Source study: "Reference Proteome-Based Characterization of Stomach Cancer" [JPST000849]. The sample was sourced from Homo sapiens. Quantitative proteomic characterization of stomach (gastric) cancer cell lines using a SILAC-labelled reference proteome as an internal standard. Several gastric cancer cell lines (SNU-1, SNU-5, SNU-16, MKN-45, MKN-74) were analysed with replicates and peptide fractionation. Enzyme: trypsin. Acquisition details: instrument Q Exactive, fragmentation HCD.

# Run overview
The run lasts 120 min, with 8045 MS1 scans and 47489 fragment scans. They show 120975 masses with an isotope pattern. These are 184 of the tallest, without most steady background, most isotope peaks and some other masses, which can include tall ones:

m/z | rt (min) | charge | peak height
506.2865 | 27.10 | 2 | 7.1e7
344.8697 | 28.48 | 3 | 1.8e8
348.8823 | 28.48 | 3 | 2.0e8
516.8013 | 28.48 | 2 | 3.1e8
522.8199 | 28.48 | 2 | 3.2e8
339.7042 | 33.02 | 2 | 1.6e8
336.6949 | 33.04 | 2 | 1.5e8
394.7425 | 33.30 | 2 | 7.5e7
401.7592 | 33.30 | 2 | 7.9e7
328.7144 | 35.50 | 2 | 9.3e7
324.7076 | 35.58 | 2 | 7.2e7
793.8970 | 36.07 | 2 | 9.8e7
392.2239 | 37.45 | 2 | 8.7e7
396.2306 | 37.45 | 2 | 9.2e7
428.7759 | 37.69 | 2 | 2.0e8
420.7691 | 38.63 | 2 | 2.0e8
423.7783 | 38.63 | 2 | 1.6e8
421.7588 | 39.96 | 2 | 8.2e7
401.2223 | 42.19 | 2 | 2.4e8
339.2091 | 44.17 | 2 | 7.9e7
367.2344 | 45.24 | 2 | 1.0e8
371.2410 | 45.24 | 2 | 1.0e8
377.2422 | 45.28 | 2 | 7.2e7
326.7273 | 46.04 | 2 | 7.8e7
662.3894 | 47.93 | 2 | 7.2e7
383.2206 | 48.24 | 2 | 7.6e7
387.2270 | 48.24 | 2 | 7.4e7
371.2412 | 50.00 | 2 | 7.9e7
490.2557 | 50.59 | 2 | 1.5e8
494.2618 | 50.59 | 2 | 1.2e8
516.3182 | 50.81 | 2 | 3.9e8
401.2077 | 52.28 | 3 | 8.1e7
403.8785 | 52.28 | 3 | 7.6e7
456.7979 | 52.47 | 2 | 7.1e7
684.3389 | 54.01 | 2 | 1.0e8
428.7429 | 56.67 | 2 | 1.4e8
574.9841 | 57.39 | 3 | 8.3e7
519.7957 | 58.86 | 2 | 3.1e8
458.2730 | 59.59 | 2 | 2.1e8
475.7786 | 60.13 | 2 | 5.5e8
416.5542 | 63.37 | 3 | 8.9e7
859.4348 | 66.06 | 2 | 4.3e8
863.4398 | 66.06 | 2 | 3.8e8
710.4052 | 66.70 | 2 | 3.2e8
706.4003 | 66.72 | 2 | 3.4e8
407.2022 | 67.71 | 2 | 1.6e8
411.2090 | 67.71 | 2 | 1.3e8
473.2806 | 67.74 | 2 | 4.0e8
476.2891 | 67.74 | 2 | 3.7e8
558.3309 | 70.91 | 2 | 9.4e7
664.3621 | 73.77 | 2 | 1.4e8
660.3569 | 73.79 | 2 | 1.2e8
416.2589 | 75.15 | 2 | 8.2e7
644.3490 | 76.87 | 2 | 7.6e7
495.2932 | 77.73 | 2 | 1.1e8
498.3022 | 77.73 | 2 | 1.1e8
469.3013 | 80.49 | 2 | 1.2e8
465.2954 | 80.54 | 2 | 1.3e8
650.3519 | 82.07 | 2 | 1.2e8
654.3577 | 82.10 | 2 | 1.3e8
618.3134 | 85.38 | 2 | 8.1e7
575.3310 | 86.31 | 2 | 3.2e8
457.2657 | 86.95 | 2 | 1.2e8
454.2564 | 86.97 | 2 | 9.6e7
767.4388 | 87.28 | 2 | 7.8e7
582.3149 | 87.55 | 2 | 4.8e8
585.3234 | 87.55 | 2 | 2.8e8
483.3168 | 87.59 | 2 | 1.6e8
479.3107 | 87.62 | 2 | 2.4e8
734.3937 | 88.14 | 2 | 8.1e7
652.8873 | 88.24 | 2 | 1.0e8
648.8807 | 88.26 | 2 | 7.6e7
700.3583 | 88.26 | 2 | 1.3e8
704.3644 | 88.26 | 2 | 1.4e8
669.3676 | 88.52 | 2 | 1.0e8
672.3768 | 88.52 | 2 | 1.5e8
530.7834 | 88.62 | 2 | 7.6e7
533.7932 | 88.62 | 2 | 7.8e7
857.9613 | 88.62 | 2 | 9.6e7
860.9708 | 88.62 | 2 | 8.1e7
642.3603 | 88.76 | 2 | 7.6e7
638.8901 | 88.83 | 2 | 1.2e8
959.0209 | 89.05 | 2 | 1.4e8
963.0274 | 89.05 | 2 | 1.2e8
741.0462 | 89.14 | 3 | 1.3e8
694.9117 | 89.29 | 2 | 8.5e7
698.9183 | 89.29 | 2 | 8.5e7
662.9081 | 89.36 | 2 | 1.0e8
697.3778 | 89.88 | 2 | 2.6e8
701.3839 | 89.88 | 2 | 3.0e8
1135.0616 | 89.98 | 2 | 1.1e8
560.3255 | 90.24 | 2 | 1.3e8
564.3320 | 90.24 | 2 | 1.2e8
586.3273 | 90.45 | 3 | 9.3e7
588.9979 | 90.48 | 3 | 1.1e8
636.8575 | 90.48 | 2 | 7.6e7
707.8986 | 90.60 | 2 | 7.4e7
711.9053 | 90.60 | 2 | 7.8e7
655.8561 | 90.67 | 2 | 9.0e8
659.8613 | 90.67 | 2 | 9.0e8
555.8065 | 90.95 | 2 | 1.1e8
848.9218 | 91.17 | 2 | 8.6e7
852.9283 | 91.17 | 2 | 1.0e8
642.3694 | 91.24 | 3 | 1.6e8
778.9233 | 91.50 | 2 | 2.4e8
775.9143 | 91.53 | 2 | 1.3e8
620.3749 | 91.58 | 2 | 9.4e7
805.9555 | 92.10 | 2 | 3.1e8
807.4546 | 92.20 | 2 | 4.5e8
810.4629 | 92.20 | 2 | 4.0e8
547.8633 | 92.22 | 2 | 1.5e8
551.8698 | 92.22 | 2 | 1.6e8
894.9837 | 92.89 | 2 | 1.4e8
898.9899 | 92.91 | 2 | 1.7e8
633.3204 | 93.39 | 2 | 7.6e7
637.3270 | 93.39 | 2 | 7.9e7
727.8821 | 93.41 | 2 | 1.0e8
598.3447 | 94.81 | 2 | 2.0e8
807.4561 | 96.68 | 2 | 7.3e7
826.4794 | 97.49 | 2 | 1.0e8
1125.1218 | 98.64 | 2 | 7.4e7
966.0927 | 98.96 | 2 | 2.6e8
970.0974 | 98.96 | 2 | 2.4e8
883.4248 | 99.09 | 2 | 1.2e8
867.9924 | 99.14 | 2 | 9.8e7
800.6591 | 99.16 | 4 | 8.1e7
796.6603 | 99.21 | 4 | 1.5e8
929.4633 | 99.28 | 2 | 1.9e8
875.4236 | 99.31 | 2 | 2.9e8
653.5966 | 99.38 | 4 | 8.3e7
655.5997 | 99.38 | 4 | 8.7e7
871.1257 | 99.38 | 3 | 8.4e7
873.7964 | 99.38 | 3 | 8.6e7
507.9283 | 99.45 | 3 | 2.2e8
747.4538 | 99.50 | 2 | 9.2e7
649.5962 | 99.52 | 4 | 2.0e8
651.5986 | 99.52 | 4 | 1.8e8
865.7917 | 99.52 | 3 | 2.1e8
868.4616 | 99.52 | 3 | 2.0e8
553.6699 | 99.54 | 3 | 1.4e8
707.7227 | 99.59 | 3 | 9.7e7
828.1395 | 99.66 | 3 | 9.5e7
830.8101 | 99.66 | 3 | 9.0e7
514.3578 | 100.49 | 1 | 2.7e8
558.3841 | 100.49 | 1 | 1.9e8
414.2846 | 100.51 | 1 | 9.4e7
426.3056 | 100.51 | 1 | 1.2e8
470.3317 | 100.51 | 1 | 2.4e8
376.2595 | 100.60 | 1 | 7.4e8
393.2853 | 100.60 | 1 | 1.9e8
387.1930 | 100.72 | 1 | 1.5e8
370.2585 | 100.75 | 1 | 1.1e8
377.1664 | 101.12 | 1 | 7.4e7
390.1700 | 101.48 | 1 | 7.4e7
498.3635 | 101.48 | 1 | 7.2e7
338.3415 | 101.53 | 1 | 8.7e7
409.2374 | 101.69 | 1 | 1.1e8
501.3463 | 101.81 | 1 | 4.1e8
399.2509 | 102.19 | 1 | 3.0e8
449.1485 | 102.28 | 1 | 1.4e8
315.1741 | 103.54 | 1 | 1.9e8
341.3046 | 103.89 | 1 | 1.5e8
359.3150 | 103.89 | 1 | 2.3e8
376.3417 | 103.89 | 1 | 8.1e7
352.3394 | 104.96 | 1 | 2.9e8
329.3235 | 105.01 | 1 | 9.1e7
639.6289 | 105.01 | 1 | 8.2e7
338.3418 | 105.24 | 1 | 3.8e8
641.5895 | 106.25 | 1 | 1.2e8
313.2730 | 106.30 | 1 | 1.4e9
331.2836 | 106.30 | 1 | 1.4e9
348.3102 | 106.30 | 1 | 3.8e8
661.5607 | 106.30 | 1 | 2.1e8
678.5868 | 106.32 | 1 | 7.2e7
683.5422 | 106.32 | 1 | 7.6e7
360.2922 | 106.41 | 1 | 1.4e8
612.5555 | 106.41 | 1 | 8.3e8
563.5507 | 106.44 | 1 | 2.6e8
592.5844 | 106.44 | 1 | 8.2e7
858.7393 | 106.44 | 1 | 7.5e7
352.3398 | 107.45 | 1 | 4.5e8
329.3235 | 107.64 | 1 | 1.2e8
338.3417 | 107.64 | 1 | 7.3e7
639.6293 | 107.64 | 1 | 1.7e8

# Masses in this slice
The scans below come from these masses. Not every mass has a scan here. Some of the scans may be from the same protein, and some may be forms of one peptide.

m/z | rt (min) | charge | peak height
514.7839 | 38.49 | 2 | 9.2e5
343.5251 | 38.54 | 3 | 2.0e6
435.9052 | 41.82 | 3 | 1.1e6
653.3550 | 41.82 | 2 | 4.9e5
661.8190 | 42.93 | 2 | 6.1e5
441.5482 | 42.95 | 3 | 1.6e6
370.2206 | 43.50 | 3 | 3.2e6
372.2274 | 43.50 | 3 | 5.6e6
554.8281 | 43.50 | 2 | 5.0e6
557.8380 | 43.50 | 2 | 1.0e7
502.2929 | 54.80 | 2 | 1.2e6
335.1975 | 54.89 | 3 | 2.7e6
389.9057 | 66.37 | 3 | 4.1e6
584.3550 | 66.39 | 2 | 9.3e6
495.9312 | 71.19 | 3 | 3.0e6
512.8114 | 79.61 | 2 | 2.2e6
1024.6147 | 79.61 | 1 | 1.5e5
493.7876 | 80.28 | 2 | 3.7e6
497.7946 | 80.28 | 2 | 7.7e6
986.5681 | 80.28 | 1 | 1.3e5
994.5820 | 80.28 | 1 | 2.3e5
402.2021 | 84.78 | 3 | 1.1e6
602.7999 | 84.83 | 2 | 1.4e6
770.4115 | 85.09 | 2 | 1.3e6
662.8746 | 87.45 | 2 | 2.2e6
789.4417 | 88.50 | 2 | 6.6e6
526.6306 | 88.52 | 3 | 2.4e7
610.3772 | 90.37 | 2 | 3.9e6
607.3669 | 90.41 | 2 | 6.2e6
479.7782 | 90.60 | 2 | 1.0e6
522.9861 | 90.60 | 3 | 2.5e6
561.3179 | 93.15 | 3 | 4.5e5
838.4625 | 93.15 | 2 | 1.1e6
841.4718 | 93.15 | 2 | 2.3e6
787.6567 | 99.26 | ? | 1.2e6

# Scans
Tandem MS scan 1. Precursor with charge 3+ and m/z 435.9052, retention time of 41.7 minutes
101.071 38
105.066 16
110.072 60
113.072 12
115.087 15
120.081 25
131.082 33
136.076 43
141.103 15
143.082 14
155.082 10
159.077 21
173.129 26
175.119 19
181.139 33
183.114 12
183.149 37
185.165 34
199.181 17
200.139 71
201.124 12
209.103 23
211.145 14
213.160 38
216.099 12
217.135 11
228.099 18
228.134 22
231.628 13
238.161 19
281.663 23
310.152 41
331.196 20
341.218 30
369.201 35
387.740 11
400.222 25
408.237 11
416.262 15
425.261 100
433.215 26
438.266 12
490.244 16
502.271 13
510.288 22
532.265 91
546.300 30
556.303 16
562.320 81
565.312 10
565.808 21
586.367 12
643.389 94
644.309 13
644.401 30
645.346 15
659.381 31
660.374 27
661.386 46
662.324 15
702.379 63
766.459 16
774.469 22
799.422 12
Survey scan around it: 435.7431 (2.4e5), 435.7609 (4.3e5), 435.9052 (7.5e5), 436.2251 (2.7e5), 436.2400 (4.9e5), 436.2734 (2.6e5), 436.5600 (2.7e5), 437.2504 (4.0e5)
Labelled peaks:
101.071 → Imm-Q
110.072 → Imm-H
120.081 → Imm-F
131.082 → a2
159.077 → b2
181.139 → y1
281.663 → y4(2+)
331.196 → y5(2+)
387.740 → y6(2+)
408.237 → y3-NH3
425.261 → y3
438.266 → y7(2+)
510.288 → y9(2+)
562.320 → y4
565.312 → y10-H2O(2+)
565.808 → y10-NH3(2+)
661.386 → y5
774.469 → y6
Sequence: ASQGSTLVHPFR[Label:13C(6)] (prob. 99%)

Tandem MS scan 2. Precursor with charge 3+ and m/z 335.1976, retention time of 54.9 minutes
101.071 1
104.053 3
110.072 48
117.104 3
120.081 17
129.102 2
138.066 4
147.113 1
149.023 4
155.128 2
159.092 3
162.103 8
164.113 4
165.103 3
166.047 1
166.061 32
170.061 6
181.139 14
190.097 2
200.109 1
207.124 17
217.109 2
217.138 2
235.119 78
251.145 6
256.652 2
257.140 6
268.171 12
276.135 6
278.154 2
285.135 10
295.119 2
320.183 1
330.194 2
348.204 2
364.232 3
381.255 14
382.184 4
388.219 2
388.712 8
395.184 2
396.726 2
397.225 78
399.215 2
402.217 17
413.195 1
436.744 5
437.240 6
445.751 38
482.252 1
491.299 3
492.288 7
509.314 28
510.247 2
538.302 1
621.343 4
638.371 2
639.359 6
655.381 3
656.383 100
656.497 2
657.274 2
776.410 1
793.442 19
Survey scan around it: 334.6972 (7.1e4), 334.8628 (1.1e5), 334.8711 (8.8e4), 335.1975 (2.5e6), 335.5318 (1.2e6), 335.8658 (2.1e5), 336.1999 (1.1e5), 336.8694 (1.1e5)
Labelled peaks:
101.071 → Imm-Q
110.072 → Imm-H
120.081 → Imm-F
164.113 → y1-NH3
181.139 → y1
207.124 → internal PH-CO
235.119 → internal PH
251.145 → y2-NH3
257.140 → internal HF-CO
268.171 → y2
276.135 → internal FQ
285.135 → internal HF
320.183 → y5-NH3(2+)
330.194 → b3-H2O
348.204 → b3
364.232 → y3-NH3
381.255 → y3
388.219 → y6-H2O(2+)
388.712 → y6-NH3(2+)
397.225 → y6(2+)
413.195 → internal HFQ
436.744 → y7-H2O(2+)
437.240 → y7-NH3(2+)
445.751 → y7(2+)
491.299 → y4-H2O
492.288 → y4-NH3
509.314 → y4
510.247 → internal PHFQ
638.371 → y5-H2O
639.359 → y5-NH3
656.383 → y5
776.410 → y6-NH3
793.442 → y6
Sequence: LPHFQLSR[Label:13C(6)] (prob. 99%)

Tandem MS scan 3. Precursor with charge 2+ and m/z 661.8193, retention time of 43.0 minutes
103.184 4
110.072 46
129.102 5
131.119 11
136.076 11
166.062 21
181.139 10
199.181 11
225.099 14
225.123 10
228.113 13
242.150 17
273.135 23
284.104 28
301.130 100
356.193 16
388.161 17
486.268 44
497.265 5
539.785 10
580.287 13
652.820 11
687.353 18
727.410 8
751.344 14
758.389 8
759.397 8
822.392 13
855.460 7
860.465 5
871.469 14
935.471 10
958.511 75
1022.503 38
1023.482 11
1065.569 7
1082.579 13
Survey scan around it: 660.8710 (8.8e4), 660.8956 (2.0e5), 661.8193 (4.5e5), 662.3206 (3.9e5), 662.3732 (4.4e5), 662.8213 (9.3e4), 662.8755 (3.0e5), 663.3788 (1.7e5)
Labelled peaks:
110.072 → Imm-H
136.076 → Imm-Y
181.139 → y1
225.099 → internal HS
273.135 → a2
301.130 → b2
388.161 → b3
580.287 → y9(2+)
652.820 → precursor-H2O(2+)
687.353 → y5-CH4SO
758.389 → y6-CH4SO
822.392 → y6
935.471 → y7
958.511 → y8-CH4SO
1022.503 → y8
Sequence: YHSLAPM[Oxidation]YYR[Label:13C(6)] (prob. 99%)

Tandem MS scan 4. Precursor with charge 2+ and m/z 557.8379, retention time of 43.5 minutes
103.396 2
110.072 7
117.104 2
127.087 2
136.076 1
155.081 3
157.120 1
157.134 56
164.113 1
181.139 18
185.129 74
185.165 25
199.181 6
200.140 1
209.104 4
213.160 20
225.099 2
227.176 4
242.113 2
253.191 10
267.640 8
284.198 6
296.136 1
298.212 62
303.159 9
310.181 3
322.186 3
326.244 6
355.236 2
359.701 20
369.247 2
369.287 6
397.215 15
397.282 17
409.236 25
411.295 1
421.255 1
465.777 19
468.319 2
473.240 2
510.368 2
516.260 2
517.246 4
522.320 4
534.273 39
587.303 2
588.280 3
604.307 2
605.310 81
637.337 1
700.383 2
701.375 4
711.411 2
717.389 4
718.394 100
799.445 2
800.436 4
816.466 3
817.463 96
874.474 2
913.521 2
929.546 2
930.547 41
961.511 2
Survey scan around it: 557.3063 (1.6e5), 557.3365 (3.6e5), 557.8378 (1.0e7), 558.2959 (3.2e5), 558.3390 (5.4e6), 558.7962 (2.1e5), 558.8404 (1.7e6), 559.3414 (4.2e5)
Labelled peaks:
110.072 → Imm-H
157.134 → a2
164.113 → y1-NH3
181.139 → y1
185.129 → b2
185.165 → internal IV-CO
199.181 → internal LI-CO
209.104 → internal AH
213.160 → internal IV
225.099 → internal HS
227.176 → internal LI
284.198 → internal VLA
296.136 → internal AHS
298.212 → b3
303.159 → y5(2+)
310.181 → y2
322.186 → internal LAH
326.244 → internal LIV
359.701 → y6(2+)
369.287 → a4
397.215 → y3
397.282 → b4
409.236 → y7(2+)
421.255 → internal VLAH
465.777 → y8(2+)
510.368 → b5
516.260 → y4-H2O
517.246 → y4-NH3
522.320 → y9(2+)
534.273 → y4
587.303 → y5-H2O
588.280 → y5-NH3
605.310 → y5
700.383 → y6-H2O
718.394 → y6
799.445 → y7-H2O
800.436 → y7-NH3
817.463 → y7
913.521 → y8-NH3
930.547 → y8
Sequence: ALIVLAHSER[Label:13C(6)] (prob. 99%)

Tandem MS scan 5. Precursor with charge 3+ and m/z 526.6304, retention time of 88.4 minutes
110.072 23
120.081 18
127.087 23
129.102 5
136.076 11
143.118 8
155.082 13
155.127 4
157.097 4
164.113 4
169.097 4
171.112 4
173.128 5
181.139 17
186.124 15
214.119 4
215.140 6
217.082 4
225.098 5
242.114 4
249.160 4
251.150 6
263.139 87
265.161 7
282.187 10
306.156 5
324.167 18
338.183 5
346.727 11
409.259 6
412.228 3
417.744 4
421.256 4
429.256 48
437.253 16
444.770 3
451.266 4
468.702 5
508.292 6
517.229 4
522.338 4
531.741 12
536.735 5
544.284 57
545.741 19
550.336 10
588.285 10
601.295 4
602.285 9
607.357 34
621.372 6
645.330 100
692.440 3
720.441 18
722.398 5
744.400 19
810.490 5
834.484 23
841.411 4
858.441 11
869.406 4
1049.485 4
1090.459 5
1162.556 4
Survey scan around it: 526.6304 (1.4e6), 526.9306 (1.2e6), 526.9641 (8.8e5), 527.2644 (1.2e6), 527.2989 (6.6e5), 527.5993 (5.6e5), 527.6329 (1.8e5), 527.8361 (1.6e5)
Labelled peaks:
110.072 → Imm-H
120.081 → Imm-F
143.118 → internal LG-CO
164.113 → y1-NH3
169.097 → b2-H2O
171.112 → internal LG
181.139 → y1
186.124 → internal NV-CO
214.119 → internal NV
217.082 → internal TD
225.098 → internal SH
251.150 → internal HL
265.161 → y2-NH3
282.187 → y2
306.156 → b3-H2O
324.167 → b3
338.183 → internal SHL
409.259 → a4
412.228 → y3-NH3
417.744 → b8(2+)
421.256 → internal HLLG
429.256 → y3
437.253 → b4
451.266 → internal SHLL
522.338 → a5
544.284 → y4
550.336 → b5
607.357 → b6
645.330 → y5
720.441 → b7
744.400 → y6
834.484 → b8
841.411 → y7-NH3
858.441 → y7
Sequence: VSHLLGINVTDFTR[Label:13C(6)] (prob. 99%)

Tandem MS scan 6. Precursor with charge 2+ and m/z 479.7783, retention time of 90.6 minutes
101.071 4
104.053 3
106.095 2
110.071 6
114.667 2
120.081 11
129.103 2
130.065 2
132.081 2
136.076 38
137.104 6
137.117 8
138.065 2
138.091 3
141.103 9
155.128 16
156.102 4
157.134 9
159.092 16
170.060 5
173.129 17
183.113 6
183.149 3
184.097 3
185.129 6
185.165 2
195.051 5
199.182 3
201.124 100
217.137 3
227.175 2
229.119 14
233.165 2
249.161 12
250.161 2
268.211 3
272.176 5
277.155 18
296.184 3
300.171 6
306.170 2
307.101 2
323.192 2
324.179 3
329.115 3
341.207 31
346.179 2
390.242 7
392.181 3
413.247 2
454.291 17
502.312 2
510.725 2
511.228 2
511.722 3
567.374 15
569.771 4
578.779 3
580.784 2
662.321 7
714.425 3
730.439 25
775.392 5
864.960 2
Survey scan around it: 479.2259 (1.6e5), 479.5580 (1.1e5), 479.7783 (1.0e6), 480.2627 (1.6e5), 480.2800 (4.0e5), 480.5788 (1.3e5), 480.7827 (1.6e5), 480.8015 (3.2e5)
Labelled peaks:
136.076 → Imm-Y
137.117 → y1-H2O
155.128 → y1
159.092 → Imm-W
199.182 → internal IL-CO
201.124 → a2
227.175 → internal IL
229.119 → b2
249.161 → internal LY-CO
272.176 → internal LW-CO
277.155 → internal LY
300.171 → internal LW
324.179 → y2-NH3
341.207 → y2
390.242 → internal LYI
392.181 → b3
454.291 → y3
567.374 → y4
730.439 → y5
Sequence: DLYILWK[Label:13C(6)15N(2)] (prob. 99%)

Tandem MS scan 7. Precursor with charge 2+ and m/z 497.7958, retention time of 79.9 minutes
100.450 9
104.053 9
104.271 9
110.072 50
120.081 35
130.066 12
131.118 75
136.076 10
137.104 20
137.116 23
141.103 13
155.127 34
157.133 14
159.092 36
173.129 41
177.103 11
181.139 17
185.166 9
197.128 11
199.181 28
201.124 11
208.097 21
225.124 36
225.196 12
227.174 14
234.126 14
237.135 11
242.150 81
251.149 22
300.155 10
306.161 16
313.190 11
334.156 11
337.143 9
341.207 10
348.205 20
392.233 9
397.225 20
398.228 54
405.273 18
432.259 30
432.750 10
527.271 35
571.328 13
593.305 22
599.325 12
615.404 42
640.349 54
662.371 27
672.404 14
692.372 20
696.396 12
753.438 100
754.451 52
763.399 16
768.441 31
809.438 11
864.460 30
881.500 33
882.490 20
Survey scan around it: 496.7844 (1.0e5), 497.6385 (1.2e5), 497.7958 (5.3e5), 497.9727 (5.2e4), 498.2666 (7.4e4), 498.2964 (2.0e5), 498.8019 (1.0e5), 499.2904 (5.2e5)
Labelled peaks:
137.116 → y1-H2O
155.127 → y1
159.092 → Imm-W
225.124 → b2-NH3
242.150 → b2
300.155 → internal LEG
341.207 → y2
398.228 → y3
527.271 → y4
640.349 → y5
753.438 → y6
881.500 → y7
Sequence: IQILEGWK[Label:13C(6)15N(2)] (prob. 99%)

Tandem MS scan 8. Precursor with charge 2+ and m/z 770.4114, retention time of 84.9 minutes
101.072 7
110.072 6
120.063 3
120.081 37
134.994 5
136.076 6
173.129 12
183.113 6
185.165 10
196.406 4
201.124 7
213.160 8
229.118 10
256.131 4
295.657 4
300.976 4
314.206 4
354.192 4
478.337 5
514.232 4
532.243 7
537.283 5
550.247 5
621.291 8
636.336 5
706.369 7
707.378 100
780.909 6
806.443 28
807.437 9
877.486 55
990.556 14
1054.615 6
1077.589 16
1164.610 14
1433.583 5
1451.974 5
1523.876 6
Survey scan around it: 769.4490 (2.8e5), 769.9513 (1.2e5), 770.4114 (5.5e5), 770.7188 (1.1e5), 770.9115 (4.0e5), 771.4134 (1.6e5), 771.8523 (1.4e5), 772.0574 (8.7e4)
Labelled peaks:
120.081 → Imm-F
201.124 → a2
229.118 → b2
354.192 → y7(2+)
532.243 → b5-H2O
550.247 → b5
707.378 → y7
806.443 → y8
877.486 → y9
990.556 → y10
1077.589 → y11
1164.610 → y12
Sequence: IDFSSIAVPGTSSPR[Label:13C(6)] (prob. 99%)

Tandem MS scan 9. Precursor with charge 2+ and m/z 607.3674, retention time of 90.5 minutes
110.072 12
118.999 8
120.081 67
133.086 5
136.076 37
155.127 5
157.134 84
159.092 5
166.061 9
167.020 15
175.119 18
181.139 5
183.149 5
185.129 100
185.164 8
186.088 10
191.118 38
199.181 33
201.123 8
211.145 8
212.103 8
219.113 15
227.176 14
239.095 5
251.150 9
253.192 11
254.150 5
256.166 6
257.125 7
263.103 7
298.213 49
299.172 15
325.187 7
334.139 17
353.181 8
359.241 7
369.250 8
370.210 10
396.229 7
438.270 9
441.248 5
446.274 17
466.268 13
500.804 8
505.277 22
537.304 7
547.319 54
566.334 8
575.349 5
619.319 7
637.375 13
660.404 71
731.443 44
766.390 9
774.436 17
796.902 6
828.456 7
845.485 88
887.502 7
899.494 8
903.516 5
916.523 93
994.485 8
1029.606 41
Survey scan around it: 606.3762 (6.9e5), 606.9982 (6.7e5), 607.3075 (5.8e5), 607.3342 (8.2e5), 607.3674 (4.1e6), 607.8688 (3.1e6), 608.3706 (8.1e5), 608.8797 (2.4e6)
Labelled peaks:
157.134 → a2
175.119 → y1
185.129 → b2
186.088 → internal AN
199.181 → internal LL-CO
227.176 → internal LL
257.125 → internal ANA
298.213 → b3
299.172 → internal LAN
359.241 → y3
369.250 → b4
370.210 → internal LANA
446.274 → y4
466.268 → b5-NH3
537.304 → b6-NH3
547.319 → y5
660.404 → y6
731.443 → y7
828.456 → y8-NH3
845.485 → y8
899.494 → y9-NH3
916.523 → y9
1029.606 → y10
Sequence: ALLANALTSALR (prob. 99%)

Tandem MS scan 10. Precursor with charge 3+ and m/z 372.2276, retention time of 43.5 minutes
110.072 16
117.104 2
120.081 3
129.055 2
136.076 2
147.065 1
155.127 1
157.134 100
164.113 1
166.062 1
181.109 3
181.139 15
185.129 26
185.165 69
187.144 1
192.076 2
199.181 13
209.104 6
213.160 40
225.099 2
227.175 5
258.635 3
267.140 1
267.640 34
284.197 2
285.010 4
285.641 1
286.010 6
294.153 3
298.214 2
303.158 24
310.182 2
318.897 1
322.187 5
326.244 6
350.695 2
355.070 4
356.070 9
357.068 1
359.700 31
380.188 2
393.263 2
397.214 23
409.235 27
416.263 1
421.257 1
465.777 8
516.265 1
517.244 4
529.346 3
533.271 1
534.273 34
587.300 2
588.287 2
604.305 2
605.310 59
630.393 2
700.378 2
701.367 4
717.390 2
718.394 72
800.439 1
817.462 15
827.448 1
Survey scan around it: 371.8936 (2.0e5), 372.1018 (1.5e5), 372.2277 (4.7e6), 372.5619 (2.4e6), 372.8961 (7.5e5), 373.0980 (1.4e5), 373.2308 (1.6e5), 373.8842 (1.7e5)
Same neutral mass as scan 4, in a different charge state and at about the same time. Recurring here: scan 4's y4, y5, y5(2+), y6, y6(2+), y7, y7(2+) and y8(2+).
Labelled peaks:
110.072 → Imm-H
157.134 → a2
164.113 → y1-NH3
181.109 → internal AH-CO
181.139 → y1
185.129 → b2
185.165 → internal IV-CO
199.181 → internal LI-CO
209.104 → internal AH
213.160 → internal IV
225.099 → internal HS
227.175 → internal LI
258.635 → y4-H2O(2+)
267.640 → y4(2+)
284.197 → internal VLA
294.153 → y5-H2O(2+)
298.214 → b3
303.158 → y5(2+)
310.182 → y2
322.187 → internal LAH
326.244 → internal LIV
350.695 → y6-H2O(2+)
359.700 → y6(2+)
380.188 → y3-NH3
397.214 → y3
409.235 → y7(2+)
421.257 → internal VLAH
465.777 → y8(2+)
516.265 → y4-H2O
517.244 → y4-NH3
534.273 → y4
587.300 → y5-H2O
588.287 → y5-NH3
605.310 → y5
700.378 → y6-H2O
701.367 → y6-NH3
718.394 → y6
800.439 → y7-NH3
817.462 → y7
Sequence: ALIVLAHSER[Label:13C(6)] (prob. 99%)

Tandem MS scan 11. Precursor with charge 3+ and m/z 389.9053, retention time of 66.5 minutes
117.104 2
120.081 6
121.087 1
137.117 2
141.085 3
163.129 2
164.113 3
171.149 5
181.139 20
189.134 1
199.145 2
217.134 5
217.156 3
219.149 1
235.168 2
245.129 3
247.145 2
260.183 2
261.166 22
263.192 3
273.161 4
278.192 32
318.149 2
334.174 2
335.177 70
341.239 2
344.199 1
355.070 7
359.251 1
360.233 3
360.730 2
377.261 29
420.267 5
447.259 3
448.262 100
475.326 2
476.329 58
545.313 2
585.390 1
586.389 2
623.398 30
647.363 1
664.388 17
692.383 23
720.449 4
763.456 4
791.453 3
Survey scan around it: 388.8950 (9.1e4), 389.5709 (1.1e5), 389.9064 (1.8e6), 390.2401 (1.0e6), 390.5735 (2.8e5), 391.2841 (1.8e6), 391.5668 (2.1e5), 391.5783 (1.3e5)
Labelled peaks:
120.081 → Imm-F
163.129 → y1-H2O
164.113 → y1-NH3
171.149 → internal VV-CO
181.139 → y1
189.134 → y3(2+)
199.145 → internal VV
217.134 → internal PF-CO
219.149 → internal FV-CO
245.129 → internal PF
247.145 → internal FV
260.183 → y2-H2O
261.166 → y2-NH3
273.161 → b5(2+)
278.192 → y2
318.149 → b3-NH3
335.177 → b3
344.199 → internal PFV
359.251 → y3-H2O
360.233 → y3-NH3
360.730 → y6(2+)
377.261 → y3
420.267 → a4
448.262 → b4
476.329 → y4
545.313 → b5
623.398 → y5
664.388 → a6
692.383 → b6
720.449 → y6
763.456 → a7
791.453 → b7
Sequence: R[Label:13C(6)]GDLPFVVPR[Label:13C(6)] (prob. 99%)

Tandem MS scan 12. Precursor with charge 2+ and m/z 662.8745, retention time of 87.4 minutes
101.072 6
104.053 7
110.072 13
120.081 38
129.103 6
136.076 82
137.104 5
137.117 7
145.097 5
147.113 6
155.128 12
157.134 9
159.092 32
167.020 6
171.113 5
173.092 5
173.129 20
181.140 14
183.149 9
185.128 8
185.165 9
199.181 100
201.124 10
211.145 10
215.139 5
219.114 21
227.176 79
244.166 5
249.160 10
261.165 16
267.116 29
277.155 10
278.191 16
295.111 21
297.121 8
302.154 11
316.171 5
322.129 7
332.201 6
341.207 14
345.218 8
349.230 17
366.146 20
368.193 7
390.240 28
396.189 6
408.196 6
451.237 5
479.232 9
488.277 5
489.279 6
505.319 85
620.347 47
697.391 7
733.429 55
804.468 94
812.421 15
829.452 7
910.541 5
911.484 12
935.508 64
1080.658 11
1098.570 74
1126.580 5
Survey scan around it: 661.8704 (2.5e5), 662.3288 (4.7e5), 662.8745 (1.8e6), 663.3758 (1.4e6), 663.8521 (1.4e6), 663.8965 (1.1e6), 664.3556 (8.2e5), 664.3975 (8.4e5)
Labelled peaks:
104.053 → Imm-M
136.076 → Imm-Y
157.134 → internal AI-CO
171.113 → internal VA
181.140 → y1
185.128 → internal AI
199.181 → a2
227.176 → b2
249.160 → internal LY-CO
261.165 → y2-NH3
267.116 → internal YM-CO
277.155 → internal LY
278.191 → y2
295.111 → internal YM
316.171 → internal MAI
332.201 → y3-NH3
349.230 → y3
366.146 → internal YMA
390.240 → b3
408.196 → internal LYM
479.232 → internal LYMA
505.319 → y5
620.347 → y6
733.429 → y7
804.468 → y8
935.508 → y9
1098.570 → y10
Sequence: LLYMAIDGVAPR[Label:13C(6)] (prob. 99%)

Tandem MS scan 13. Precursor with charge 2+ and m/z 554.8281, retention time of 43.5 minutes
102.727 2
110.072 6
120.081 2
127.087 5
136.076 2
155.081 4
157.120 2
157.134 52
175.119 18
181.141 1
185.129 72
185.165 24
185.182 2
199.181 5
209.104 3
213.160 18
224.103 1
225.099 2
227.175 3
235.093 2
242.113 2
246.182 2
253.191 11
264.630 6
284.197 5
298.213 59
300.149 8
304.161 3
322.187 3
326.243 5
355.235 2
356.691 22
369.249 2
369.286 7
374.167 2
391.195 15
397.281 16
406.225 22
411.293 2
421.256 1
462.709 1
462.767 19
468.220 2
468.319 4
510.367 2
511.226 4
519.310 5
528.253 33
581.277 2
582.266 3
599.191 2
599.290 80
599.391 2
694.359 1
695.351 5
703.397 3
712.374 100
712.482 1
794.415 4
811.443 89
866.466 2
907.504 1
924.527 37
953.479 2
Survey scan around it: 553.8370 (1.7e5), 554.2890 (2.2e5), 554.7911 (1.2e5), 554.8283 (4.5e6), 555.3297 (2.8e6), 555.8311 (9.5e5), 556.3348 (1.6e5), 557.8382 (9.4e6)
Compared with scan 10, this peptide measures about 6.02 Da lighter. Recurring here: scan 10's b2 and b3. Shifted by that mass: scan 10's y1 to 175.119, y2 to 304.161, y3 to 391.195, y4 to 528.253, y5 to 599.290.
Labelled peaks:
110.072 → Imm-H
157.134 → a2
175.119 → y1
185.129 → b2
185.165 → internal IV-CO
199.181 → internal LI-CO
209.104 → internal AH
213.160 → internal IV
225.099 → internal HS
227.175 → internal LI
284.197 → internal VLA
298.213 → b3
300.149 → y5(2+)
304.161 → y2
322.187 → internal LAH
326.243 → internal LIV
356.691 → y6(2+)
369.286 → a4
374.167 → y3-NH3
391.195 → y3
397.281 → b4
406.225 → y7(2+)
421.256 → internal VLAH
462.767 → y8(2+)
510.367 → b5
511.226 → y4-NH3
519.310 → y9(2+)
528.253 → y4
581.277 → y5-H2O
582.266 → y5-NH3
599.290 → y5
694.359 → y6-H2O
695.351 → y6-NH3
712.374 → y6
794.415 → y7-NH3
811.443 → y7
907.504 → y8-NH3
924.527 → y8
Sequence: ALIVLAHSER (prob. 99%)

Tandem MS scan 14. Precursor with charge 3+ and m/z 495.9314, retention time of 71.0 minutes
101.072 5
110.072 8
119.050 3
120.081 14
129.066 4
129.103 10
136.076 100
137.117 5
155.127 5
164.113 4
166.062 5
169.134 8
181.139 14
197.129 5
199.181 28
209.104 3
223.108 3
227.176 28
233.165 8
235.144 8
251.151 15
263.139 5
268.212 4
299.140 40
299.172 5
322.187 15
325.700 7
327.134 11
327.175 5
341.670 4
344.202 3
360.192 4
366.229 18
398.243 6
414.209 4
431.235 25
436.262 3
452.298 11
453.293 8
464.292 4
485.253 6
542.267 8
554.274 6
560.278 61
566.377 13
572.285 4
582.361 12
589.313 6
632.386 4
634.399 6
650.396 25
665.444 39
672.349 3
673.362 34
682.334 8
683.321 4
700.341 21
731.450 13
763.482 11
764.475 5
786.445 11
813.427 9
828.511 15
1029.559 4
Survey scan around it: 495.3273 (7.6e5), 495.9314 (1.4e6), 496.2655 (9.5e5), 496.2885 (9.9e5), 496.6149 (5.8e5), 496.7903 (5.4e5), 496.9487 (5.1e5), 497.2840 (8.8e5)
Labelled peaks:
101.072 → Imm-Q
110.072 → Imm-H
136.076 → Imm-Y
164.113 → y1-NH3
181.139 → y1
199.181 → internal LL-CO
209.104 → internal HA
227.176 → internal LL
251.151 → b2
322.187 → b3
327.175 → y2-NH3
341.670 → b6-H2O(2+)
344.202 → y2
414.209 → y3-NH3
431.235 → y3
485.253 → b4
542.267 → y4-H2O
554.274 → b5-H2O
560.278 → y4
572.285 → b5
672.349 → a6
673.362 → y5
682.334 → b6-H2O
683.321 → b6-NH3
700.341 → b6
786.445 → y6
813.427 → b7
Sequence: IHAYSQLLESYR[Label:13C(6)] (prob. 99%)

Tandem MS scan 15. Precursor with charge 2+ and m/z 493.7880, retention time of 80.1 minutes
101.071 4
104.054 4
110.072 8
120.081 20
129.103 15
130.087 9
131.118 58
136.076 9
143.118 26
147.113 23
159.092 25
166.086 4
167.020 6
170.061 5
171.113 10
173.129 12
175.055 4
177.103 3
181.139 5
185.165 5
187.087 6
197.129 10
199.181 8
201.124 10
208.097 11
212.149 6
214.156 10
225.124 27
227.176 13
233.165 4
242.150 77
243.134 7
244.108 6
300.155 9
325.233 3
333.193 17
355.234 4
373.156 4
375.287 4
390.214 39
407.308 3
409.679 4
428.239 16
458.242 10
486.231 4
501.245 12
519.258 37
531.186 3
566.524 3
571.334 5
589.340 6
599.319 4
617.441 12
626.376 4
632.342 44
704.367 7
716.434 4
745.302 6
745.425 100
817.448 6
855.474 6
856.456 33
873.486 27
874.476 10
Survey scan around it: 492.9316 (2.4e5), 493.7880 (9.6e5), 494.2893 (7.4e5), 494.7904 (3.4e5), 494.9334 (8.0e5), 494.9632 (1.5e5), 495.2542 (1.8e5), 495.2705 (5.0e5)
Relative to scan 7, the neutral mass is about 8.02 Da lighter. Shared peaks include that scan's b2. Shifted by that mass: that scan's y1 to 147.113, y2 to 333.193, y3 to 390.214, y4 to 519.258, y5 to 632.342.
Labelled peaks:
101.071 → Imm-Q
129.103 → y1-H2O
130.087 → y1-NH3
147.113 → y1
159.092 → Imm-W
199.181 → internal IL-CO
214.156 → a2
225.124 → b2-NH3
227.176 → internal IL
242.150 → b2
243.134 → internal LE
244.108 → internal GW
300.155 → internal LEG
333.193 → y2
355.234 → b3
390.214 → y3
428.239 → y7-H2O(2+)
501.245 → y4-H2O
519.258 → y4
632.342 → y5
745.425 → y6
855.474 → y7-H2O
856.456 → y7-NH3
873.486 → y7
Sequence: IQILEGWK (prob. 99%)

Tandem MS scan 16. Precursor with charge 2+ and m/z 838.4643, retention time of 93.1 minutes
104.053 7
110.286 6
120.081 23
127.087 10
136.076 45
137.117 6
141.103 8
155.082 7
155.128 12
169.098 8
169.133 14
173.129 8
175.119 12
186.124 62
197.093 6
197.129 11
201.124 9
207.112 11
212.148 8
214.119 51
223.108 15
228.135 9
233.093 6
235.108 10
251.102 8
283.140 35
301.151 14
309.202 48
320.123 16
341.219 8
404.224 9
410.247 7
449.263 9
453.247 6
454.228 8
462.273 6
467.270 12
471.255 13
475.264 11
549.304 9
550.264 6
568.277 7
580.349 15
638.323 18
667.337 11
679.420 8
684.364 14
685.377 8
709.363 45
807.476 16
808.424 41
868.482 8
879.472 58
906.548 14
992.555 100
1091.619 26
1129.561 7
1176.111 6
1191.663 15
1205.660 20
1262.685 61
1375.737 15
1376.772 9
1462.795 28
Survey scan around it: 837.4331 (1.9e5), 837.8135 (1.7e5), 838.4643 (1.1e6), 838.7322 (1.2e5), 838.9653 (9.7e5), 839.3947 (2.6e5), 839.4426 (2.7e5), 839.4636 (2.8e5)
Labelled peaks:
136.076 → Imm-Y
173.129 → internal SL-CO
175.119 → y1
186.124 → a2
197.093 → b2-NH3
201.124 → internal SL
207.112 → internal AY-CO
214.119 → b2
235.108 → internal AY
283.140 → b3-H2O
301.151 → b3
404.224 → y3
453.247 → b5-H2O
454.228 → b5-NH3
471.255 → b5
475.264 → y4
568.277 → b6-NH3
638.323 → y5
667.337 → b7-NH3
684.364 → b7
709.363 → y6
808.424 → y7
868.482 → b9
879.472 → y8
992.555 → y9
1091.619 → y10
1205.660 → y11
1262.685 → y12
1462.795 → y14
Sequence: NVSLGNVLAVAYATQR (prob. 99%)

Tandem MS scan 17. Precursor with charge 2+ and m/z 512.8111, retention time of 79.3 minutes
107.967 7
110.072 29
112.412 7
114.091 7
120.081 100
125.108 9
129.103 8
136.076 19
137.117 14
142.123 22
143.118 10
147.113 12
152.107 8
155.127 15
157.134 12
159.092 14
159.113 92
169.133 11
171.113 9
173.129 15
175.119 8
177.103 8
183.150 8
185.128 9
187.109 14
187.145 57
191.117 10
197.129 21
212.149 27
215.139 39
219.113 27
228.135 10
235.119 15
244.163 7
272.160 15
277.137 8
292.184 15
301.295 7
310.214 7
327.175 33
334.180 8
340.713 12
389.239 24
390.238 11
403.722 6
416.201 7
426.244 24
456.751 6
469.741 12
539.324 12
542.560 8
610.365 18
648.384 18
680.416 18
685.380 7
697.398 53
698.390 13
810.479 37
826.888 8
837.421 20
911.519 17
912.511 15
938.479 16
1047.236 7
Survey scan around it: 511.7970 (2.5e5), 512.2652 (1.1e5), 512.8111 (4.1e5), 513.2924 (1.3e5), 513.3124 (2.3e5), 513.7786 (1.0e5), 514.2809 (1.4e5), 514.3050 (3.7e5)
Labelled peaks:
137.117 → y1-H2O
155.127 → y1
187.145 → a2
197.129 → b2-H2O
212.149 → y2
215.139 → b2
272.160 → internal LSA
310.214 → b3-H2O
327.175 → y3
426.244 → y4
539.324 → y5
610.365 → y6
697.398 → y7
810.479 → y8
Sequence: LTLSALVDGK[Label:13C(6)15N(2)] (prob. 99%)

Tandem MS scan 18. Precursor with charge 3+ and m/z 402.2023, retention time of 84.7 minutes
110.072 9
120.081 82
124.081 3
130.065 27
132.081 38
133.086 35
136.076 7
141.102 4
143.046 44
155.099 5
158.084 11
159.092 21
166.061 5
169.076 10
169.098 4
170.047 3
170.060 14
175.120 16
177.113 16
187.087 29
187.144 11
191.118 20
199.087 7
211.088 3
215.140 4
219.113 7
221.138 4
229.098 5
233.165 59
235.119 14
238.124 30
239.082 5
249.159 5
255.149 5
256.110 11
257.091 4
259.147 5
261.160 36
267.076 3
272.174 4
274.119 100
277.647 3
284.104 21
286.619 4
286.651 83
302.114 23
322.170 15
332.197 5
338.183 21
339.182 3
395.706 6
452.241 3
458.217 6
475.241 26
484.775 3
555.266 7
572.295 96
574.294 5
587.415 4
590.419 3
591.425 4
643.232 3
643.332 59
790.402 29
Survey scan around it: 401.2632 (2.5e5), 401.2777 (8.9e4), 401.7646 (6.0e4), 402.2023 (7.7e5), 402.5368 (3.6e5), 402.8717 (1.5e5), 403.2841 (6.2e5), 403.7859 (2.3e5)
Labelled peaks:
110.072 → Imm-H
120.081 → Imm-F
136.076 → Imm-Y
141.102 → internal AP-CO
159.092 → Imm-W
169.098 → internal AP
175.120 → y1
191.118 → internal FA-CO
219.113 → internal FA
233.165 → internal LF-CO
235.119 → internal PH
238.124 → y3(2+)
261.160 → internal LF
274.119 → a2
284.104 → b2-H2O
286.651 → y4(2+)
302.114 → b2
322.170 → y5(2+)
332.197 → internal LFA
338.183 → y2
395.706 → y6(2+)
452.241 → y7(2+)
458.217 → y3-NH3
475.241 → y3
555.266 → y4-NH3
572.295 → y4
643.332 → y5
790.402 → y6
Sequence: DWLFAPHYR (prob. 99%)

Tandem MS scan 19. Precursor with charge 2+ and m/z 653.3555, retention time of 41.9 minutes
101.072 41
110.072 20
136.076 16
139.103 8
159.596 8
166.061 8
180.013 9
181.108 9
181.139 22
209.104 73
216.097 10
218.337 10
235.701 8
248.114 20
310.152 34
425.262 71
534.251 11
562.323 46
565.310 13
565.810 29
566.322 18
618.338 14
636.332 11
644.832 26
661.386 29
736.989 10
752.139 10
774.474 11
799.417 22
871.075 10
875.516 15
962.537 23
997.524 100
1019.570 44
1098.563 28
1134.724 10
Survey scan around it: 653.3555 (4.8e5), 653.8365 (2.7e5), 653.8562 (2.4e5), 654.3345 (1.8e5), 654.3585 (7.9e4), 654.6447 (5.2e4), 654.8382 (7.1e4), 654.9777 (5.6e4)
Same neutral mass as scan 1, in a different charge state and at about the same time. Shared peaks include scan 1's y1, y3, y4, y5 and y6.
Labelled peaks:
101.072 → Imm-Q
110.072 → Imm-H
181.139 → y1
216.097 → internal SQ
425.262 → y3
562.323 → y4
565.310 → y10-H2O(2+)
565.810 → y10-NH3(2+)
644.832 → precursor-NH3(2+)
661.386 → y5
774.474 → y6
875.516 → y7
962.537 → y8
1019.570 → y9
Sequence: ASQGSTLVHPFR[Label:13C(6)] (prob. 99%)

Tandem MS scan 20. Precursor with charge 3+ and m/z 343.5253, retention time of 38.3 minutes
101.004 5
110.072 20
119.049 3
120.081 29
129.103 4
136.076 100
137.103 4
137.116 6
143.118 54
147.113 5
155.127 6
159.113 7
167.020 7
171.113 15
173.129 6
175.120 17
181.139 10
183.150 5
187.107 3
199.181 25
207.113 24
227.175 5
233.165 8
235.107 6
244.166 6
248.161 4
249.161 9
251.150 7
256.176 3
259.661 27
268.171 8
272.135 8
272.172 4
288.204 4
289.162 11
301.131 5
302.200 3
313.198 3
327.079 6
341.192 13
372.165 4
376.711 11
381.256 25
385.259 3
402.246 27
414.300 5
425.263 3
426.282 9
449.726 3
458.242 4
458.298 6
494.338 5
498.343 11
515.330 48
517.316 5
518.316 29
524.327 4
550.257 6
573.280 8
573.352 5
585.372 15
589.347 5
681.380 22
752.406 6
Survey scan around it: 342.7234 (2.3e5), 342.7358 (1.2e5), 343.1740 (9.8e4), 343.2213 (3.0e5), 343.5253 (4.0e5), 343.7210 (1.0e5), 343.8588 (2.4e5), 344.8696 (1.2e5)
Labelled peaks:
110.072 → Imm-H
136.076 → Imm-Y
181.139 → y1
249.161 → a2
251.150 → y4-NH3(2+)
259.661 → y4(2+)
268.171 → y2
341.192 → y5(2+)
372.165 → internal AYH
376.711 → y6(2+)
381.256 → y3
449.726 → y7-NH3(2+)
458.242 → y7(2+)
518.316 → y4
681.380 → y5
Sequence: LYAYHLSR[Label:13C(6)] (prob. 99%)

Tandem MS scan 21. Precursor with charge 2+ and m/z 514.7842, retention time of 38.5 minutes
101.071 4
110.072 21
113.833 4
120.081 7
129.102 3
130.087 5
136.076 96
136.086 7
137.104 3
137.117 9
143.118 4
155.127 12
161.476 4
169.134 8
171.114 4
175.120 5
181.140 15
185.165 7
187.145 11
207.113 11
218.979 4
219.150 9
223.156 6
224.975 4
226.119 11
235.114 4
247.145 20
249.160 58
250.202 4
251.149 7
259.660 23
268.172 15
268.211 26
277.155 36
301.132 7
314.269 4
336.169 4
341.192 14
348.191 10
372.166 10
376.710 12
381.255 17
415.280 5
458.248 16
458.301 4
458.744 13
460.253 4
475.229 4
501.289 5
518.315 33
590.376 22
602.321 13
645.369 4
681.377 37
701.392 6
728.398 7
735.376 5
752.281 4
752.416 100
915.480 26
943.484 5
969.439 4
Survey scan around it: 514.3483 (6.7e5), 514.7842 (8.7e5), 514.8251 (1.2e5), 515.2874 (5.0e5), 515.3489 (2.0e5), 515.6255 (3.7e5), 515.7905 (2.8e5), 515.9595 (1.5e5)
Same neutral mass as scan 20, in a different charge state and at about the same time. The peaks in common include that scan's y2, y3, y4, y4(2+), y5, y5(2+), y6(2+) and y7(2+).
Labelled peaks:
110.072 → Imm-H
136.076 → Imm-Y
181.140 → y1
223.156 → internal HL-CO
249.160 → a2
251.149 → internal HL
259.660 → y4(2+)
268.172 → y2
277.155 → b2
301.132 → internal YH
341.192 → y5(2+)
348.191 → b3
372.166 → internal AYH
376.710 → y6(2+)
381.255 → y3
458.248 → y7(2+)
501.289 → y4-NH3
518.315 → y4
681.377 → y5
752.416 → y6
915.480 → y7
Sequence: LYAYHLSR[Label:13C(6)] (prob. 99%)

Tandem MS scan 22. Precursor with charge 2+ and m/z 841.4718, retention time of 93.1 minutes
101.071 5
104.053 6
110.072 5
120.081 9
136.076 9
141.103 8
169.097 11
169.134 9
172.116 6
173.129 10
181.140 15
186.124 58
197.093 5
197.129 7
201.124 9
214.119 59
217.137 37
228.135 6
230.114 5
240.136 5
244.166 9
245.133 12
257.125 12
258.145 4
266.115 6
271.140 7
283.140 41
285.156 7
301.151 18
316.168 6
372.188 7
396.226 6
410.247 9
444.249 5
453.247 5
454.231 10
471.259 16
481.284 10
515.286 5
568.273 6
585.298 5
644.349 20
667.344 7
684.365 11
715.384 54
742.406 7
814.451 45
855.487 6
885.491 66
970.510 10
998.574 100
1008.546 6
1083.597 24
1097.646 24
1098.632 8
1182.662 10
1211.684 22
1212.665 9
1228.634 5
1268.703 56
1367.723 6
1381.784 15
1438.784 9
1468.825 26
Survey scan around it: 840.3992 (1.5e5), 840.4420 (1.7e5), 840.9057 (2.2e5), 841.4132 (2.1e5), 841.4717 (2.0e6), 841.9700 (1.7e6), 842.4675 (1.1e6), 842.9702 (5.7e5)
Against scan 16, this peptide measures about 6.02 Da heavier. Shared peaks include scan 16's b2, b3, b5 and b7. Moved by the same mass: scan 16's y1 to 181.140, y3 to 410.247, y4 to 481.284, y5 to 644.349, y6 to 715.384.
Labelled peaks:
101.071 → Imm-Q
136.076 → Imm-Y
173.129 → internal SL-CO
181.140 → y1
186.124 → a2
197.093 → b2-NH3
201.124 → internal SL
214.119 → b2
230.114 → internal TQ
240.136 → internal SLG-H2O
258.145 → internal SLG
271.140 → internal GNV
283.140 → b3-H2O
285.156 → internal LGN
301.151 → b3
372.188 → internal SLGN
396.226 → b4-H2O
410.247 → y3
453.247 → b5-H2O
454.231 → b5-NH3
471.259 → b5
481.284 → y4
568.273 → b6-NH3
585.298 → b6
644.349 → y5
667.344 → b7-NH3
684.365 → b7
715.384 → y6
814.451 → y7
885.491 → y8
998.574 → y9
1097.646 → y10
1211.684 → y11
1268.703 → y12
1381.784 → y13
1468.825 → y14
Sequence: NVSLGNVLAVAYATQR[Label:13C(6)] (prob. 99%)

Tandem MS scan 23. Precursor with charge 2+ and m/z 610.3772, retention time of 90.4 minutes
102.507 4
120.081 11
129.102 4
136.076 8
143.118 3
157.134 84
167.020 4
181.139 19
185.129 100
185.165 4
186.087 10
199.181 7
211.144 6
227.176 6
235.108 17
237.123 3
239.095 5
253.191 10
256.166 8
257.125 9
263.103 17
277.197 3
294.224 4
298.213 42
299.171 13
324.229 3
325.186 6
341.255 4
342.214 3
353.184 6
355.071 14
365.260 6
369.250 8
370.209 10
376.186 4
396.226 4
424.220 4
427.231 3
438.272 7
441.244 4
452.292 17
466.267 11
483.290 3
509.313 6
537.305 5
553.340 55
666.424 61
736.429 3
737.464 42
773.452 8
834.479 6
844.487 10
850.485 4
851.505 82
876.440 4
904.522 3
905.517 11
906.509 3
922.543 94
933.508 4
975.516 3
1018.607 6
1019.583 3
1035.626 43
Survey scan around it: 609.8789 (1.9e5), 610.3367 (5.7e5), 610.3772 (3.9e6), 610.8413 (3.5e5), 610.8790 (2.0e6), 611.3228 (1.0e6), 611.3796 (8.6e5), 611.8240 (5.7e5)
Against scan 9, the neutral mass is about 6.02 Da heavier. The peaks in common include scan 9's b2, b3 and b4. Shifted by that mass: that scan's y1 to 181.139, y3 to 365.260, y4 to 452.292, y5 to 553.340, y6 to 666.424.
Labelled peaks:
157.134 → a2
181.139 → y1
185.129 → b2
186.087 → internal AN
199.181 → internal LL-CO
227.176 → internal LL
257.125 → internal ANA
277.197 → y2-NH3
294.224 → y2
298.213 → b3
299.171 → internal LAN
341.255 → a4
365.260 → y3
369.250 → b4
370.209 → internal LANA
452.292 → y4
466.267 → b5-NH3
483.290 → b5
509.313 → y10-H2O(2+)
537.305 → b6-NH3
553.340 → y5
666.424 → y6
737.464 → y7
834.479 → y8-NH3
851.505 → y8
905.517 → y9-NH3
922.543 → y9
1018.607 → y10-NH3
1035.626 → y10
Sequence: ALLANALTSALR[Label:13C(6)] (prob. 99%)

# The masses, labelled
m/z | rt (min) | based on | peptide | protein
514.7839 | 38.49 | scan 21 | LYAYHLSR[Label:13C(6)] | DPP3
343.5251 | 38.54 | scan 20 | LYAYHLSR[Label:13C(6)] | DPP3
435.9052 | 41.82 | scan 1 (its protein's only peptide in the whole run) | ASQGSTLVHPFR[Label:13C(6)] | NOP14 (rests on one peptide)
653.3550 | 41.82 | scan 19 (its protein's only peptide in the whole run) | ASQGSTLVHPFR[Label:13C(6)] | NOP14 (rests on one peptide)
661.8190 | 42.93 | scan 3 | YHSLAPM[Oxidation]YYR[Label:13C(6)] | RAB5C (or a close relative)
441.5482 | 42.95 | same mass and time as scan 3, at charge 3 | YHSLAPM[Oxidation]YYR[Label:13C(6)] | RAB5C (or a close relative)
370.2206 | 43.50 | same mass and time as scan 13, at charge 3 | ALIVLAHSER | NQO1
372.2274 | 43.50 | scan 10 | ALIVLAHSER[Label:13C(6)] | NQO1
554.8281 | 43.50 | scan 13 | ALIVLAHSER | NQO1
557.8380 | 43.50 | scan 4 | ALIVLAHSER[Label:13C(6)] | NQO1
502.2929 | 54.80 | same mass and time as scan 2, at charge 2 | LPHFQLSR[Label:13C(6)] | TMEM33
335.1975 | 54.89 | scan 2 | LPHFQLSR[Label:13C(6)] | TMEM33
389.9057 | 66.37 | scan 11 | R[Label:13C(6)]GDLPFVVPR[Label:13C(6)] | MYH9
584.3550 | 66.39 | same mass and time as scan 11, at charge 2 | R[Label:13C(6)]GDLPFVVPR[Label:13C(6)] | MYH9
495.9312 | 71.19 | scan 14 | IHAYSQLLESYR[Label:13C(6)] | PSMD6
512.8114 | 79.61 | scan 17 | LTLSALVDGK[Label:13C(6)15N(2)] | VDAC2
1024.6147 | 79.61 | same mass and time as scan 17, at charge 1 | LTLSALVDGK[Label:13C(6)15N(2)] | VDAC2
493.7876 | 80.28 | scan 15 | IQILEGWK | NQO1
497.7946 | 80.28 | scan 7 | IQILEGWK[Label:13C(6)15N(2)] | NQO1
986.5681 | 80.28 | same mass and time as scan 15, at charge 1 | IQILEGWK | NQO1
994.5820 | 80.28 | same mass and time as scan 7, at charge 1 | IQILEGWK[Label:13C(6)15N(2)] | NQO1
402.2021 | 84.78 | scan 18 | DWLFAPHYR | PSMD6
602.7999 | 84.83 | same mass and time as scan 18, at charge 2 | DWLFAPHYR | PSMD6
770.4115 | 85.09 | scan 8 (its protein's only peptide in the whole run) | IDFSSIAVPGTSSPR[Label:13C(6)] | DDI2 (rests on one peptide)
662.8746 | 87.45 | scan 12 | LLYMAIDGVAPR[Label:13C(6)] | XRN2
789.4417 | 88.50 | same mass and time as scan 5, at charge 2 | VSHLLGINVTDFTR[Label:13C(6)] | MYH9
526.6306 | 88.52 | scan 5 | VSHLLGINVTDFTR[Label:13C(6)] | MYH9
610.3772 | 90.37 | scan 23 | ALLANALTSALR[Label:13C(6)] | TMEM33
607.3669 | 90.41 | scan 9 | ALLANALTSALR | TMEM33
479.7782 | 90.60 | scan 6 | DLYILWK[Label:13C(6)15N(2)] | DPP3
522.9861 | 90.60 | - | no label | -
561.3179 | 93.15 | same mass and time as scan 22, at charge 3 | NVSLGNVLAVAYATQR[Label:13C(6)] | DPP3
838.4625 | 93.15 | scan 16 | NVSLGNVLAVAYATQR | DPP3
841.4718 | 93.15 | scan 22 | NVSLGNVLAVAYATQR[Label:13C(6)] | DPP3
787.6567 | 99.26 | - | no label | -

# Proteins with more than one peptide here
- Scans 2, 9 and 23: 2 peptides of Transmembrane protein 33 (TMEM33, P57088). These scans cover residues 58-69 and 74-81 of its 247 residues.
- Scans 4, 7, 10, 13 and 15: 2 peptides of NAD(P)H dehydrogenase [quinone] 1 (NQO1, P15559). These scans cover residues 6-15 and 202-209 of its 274 residues.
- Scans 5 and 11: 2 peptides of Myosin-9 (MYH9, P35579). These scans cover residues 374-387 and 1923-1932 of its 1960 residues.
- Scans 6, 16, 20, 21 and 22: 3 peptides of Dipeptidyl peptidase 3 (DPP3, Q9NY33). These scans cover residues 32-39, 406-421 and 433-439 of its 737 residues.
- Scans 14 and 18: 2 peptides of 26S proteasome non-ATPase regulatory subunit 6 (PSMD6, Q15008). These scans cover residues 285-293 and 301-312 of its 389 residues.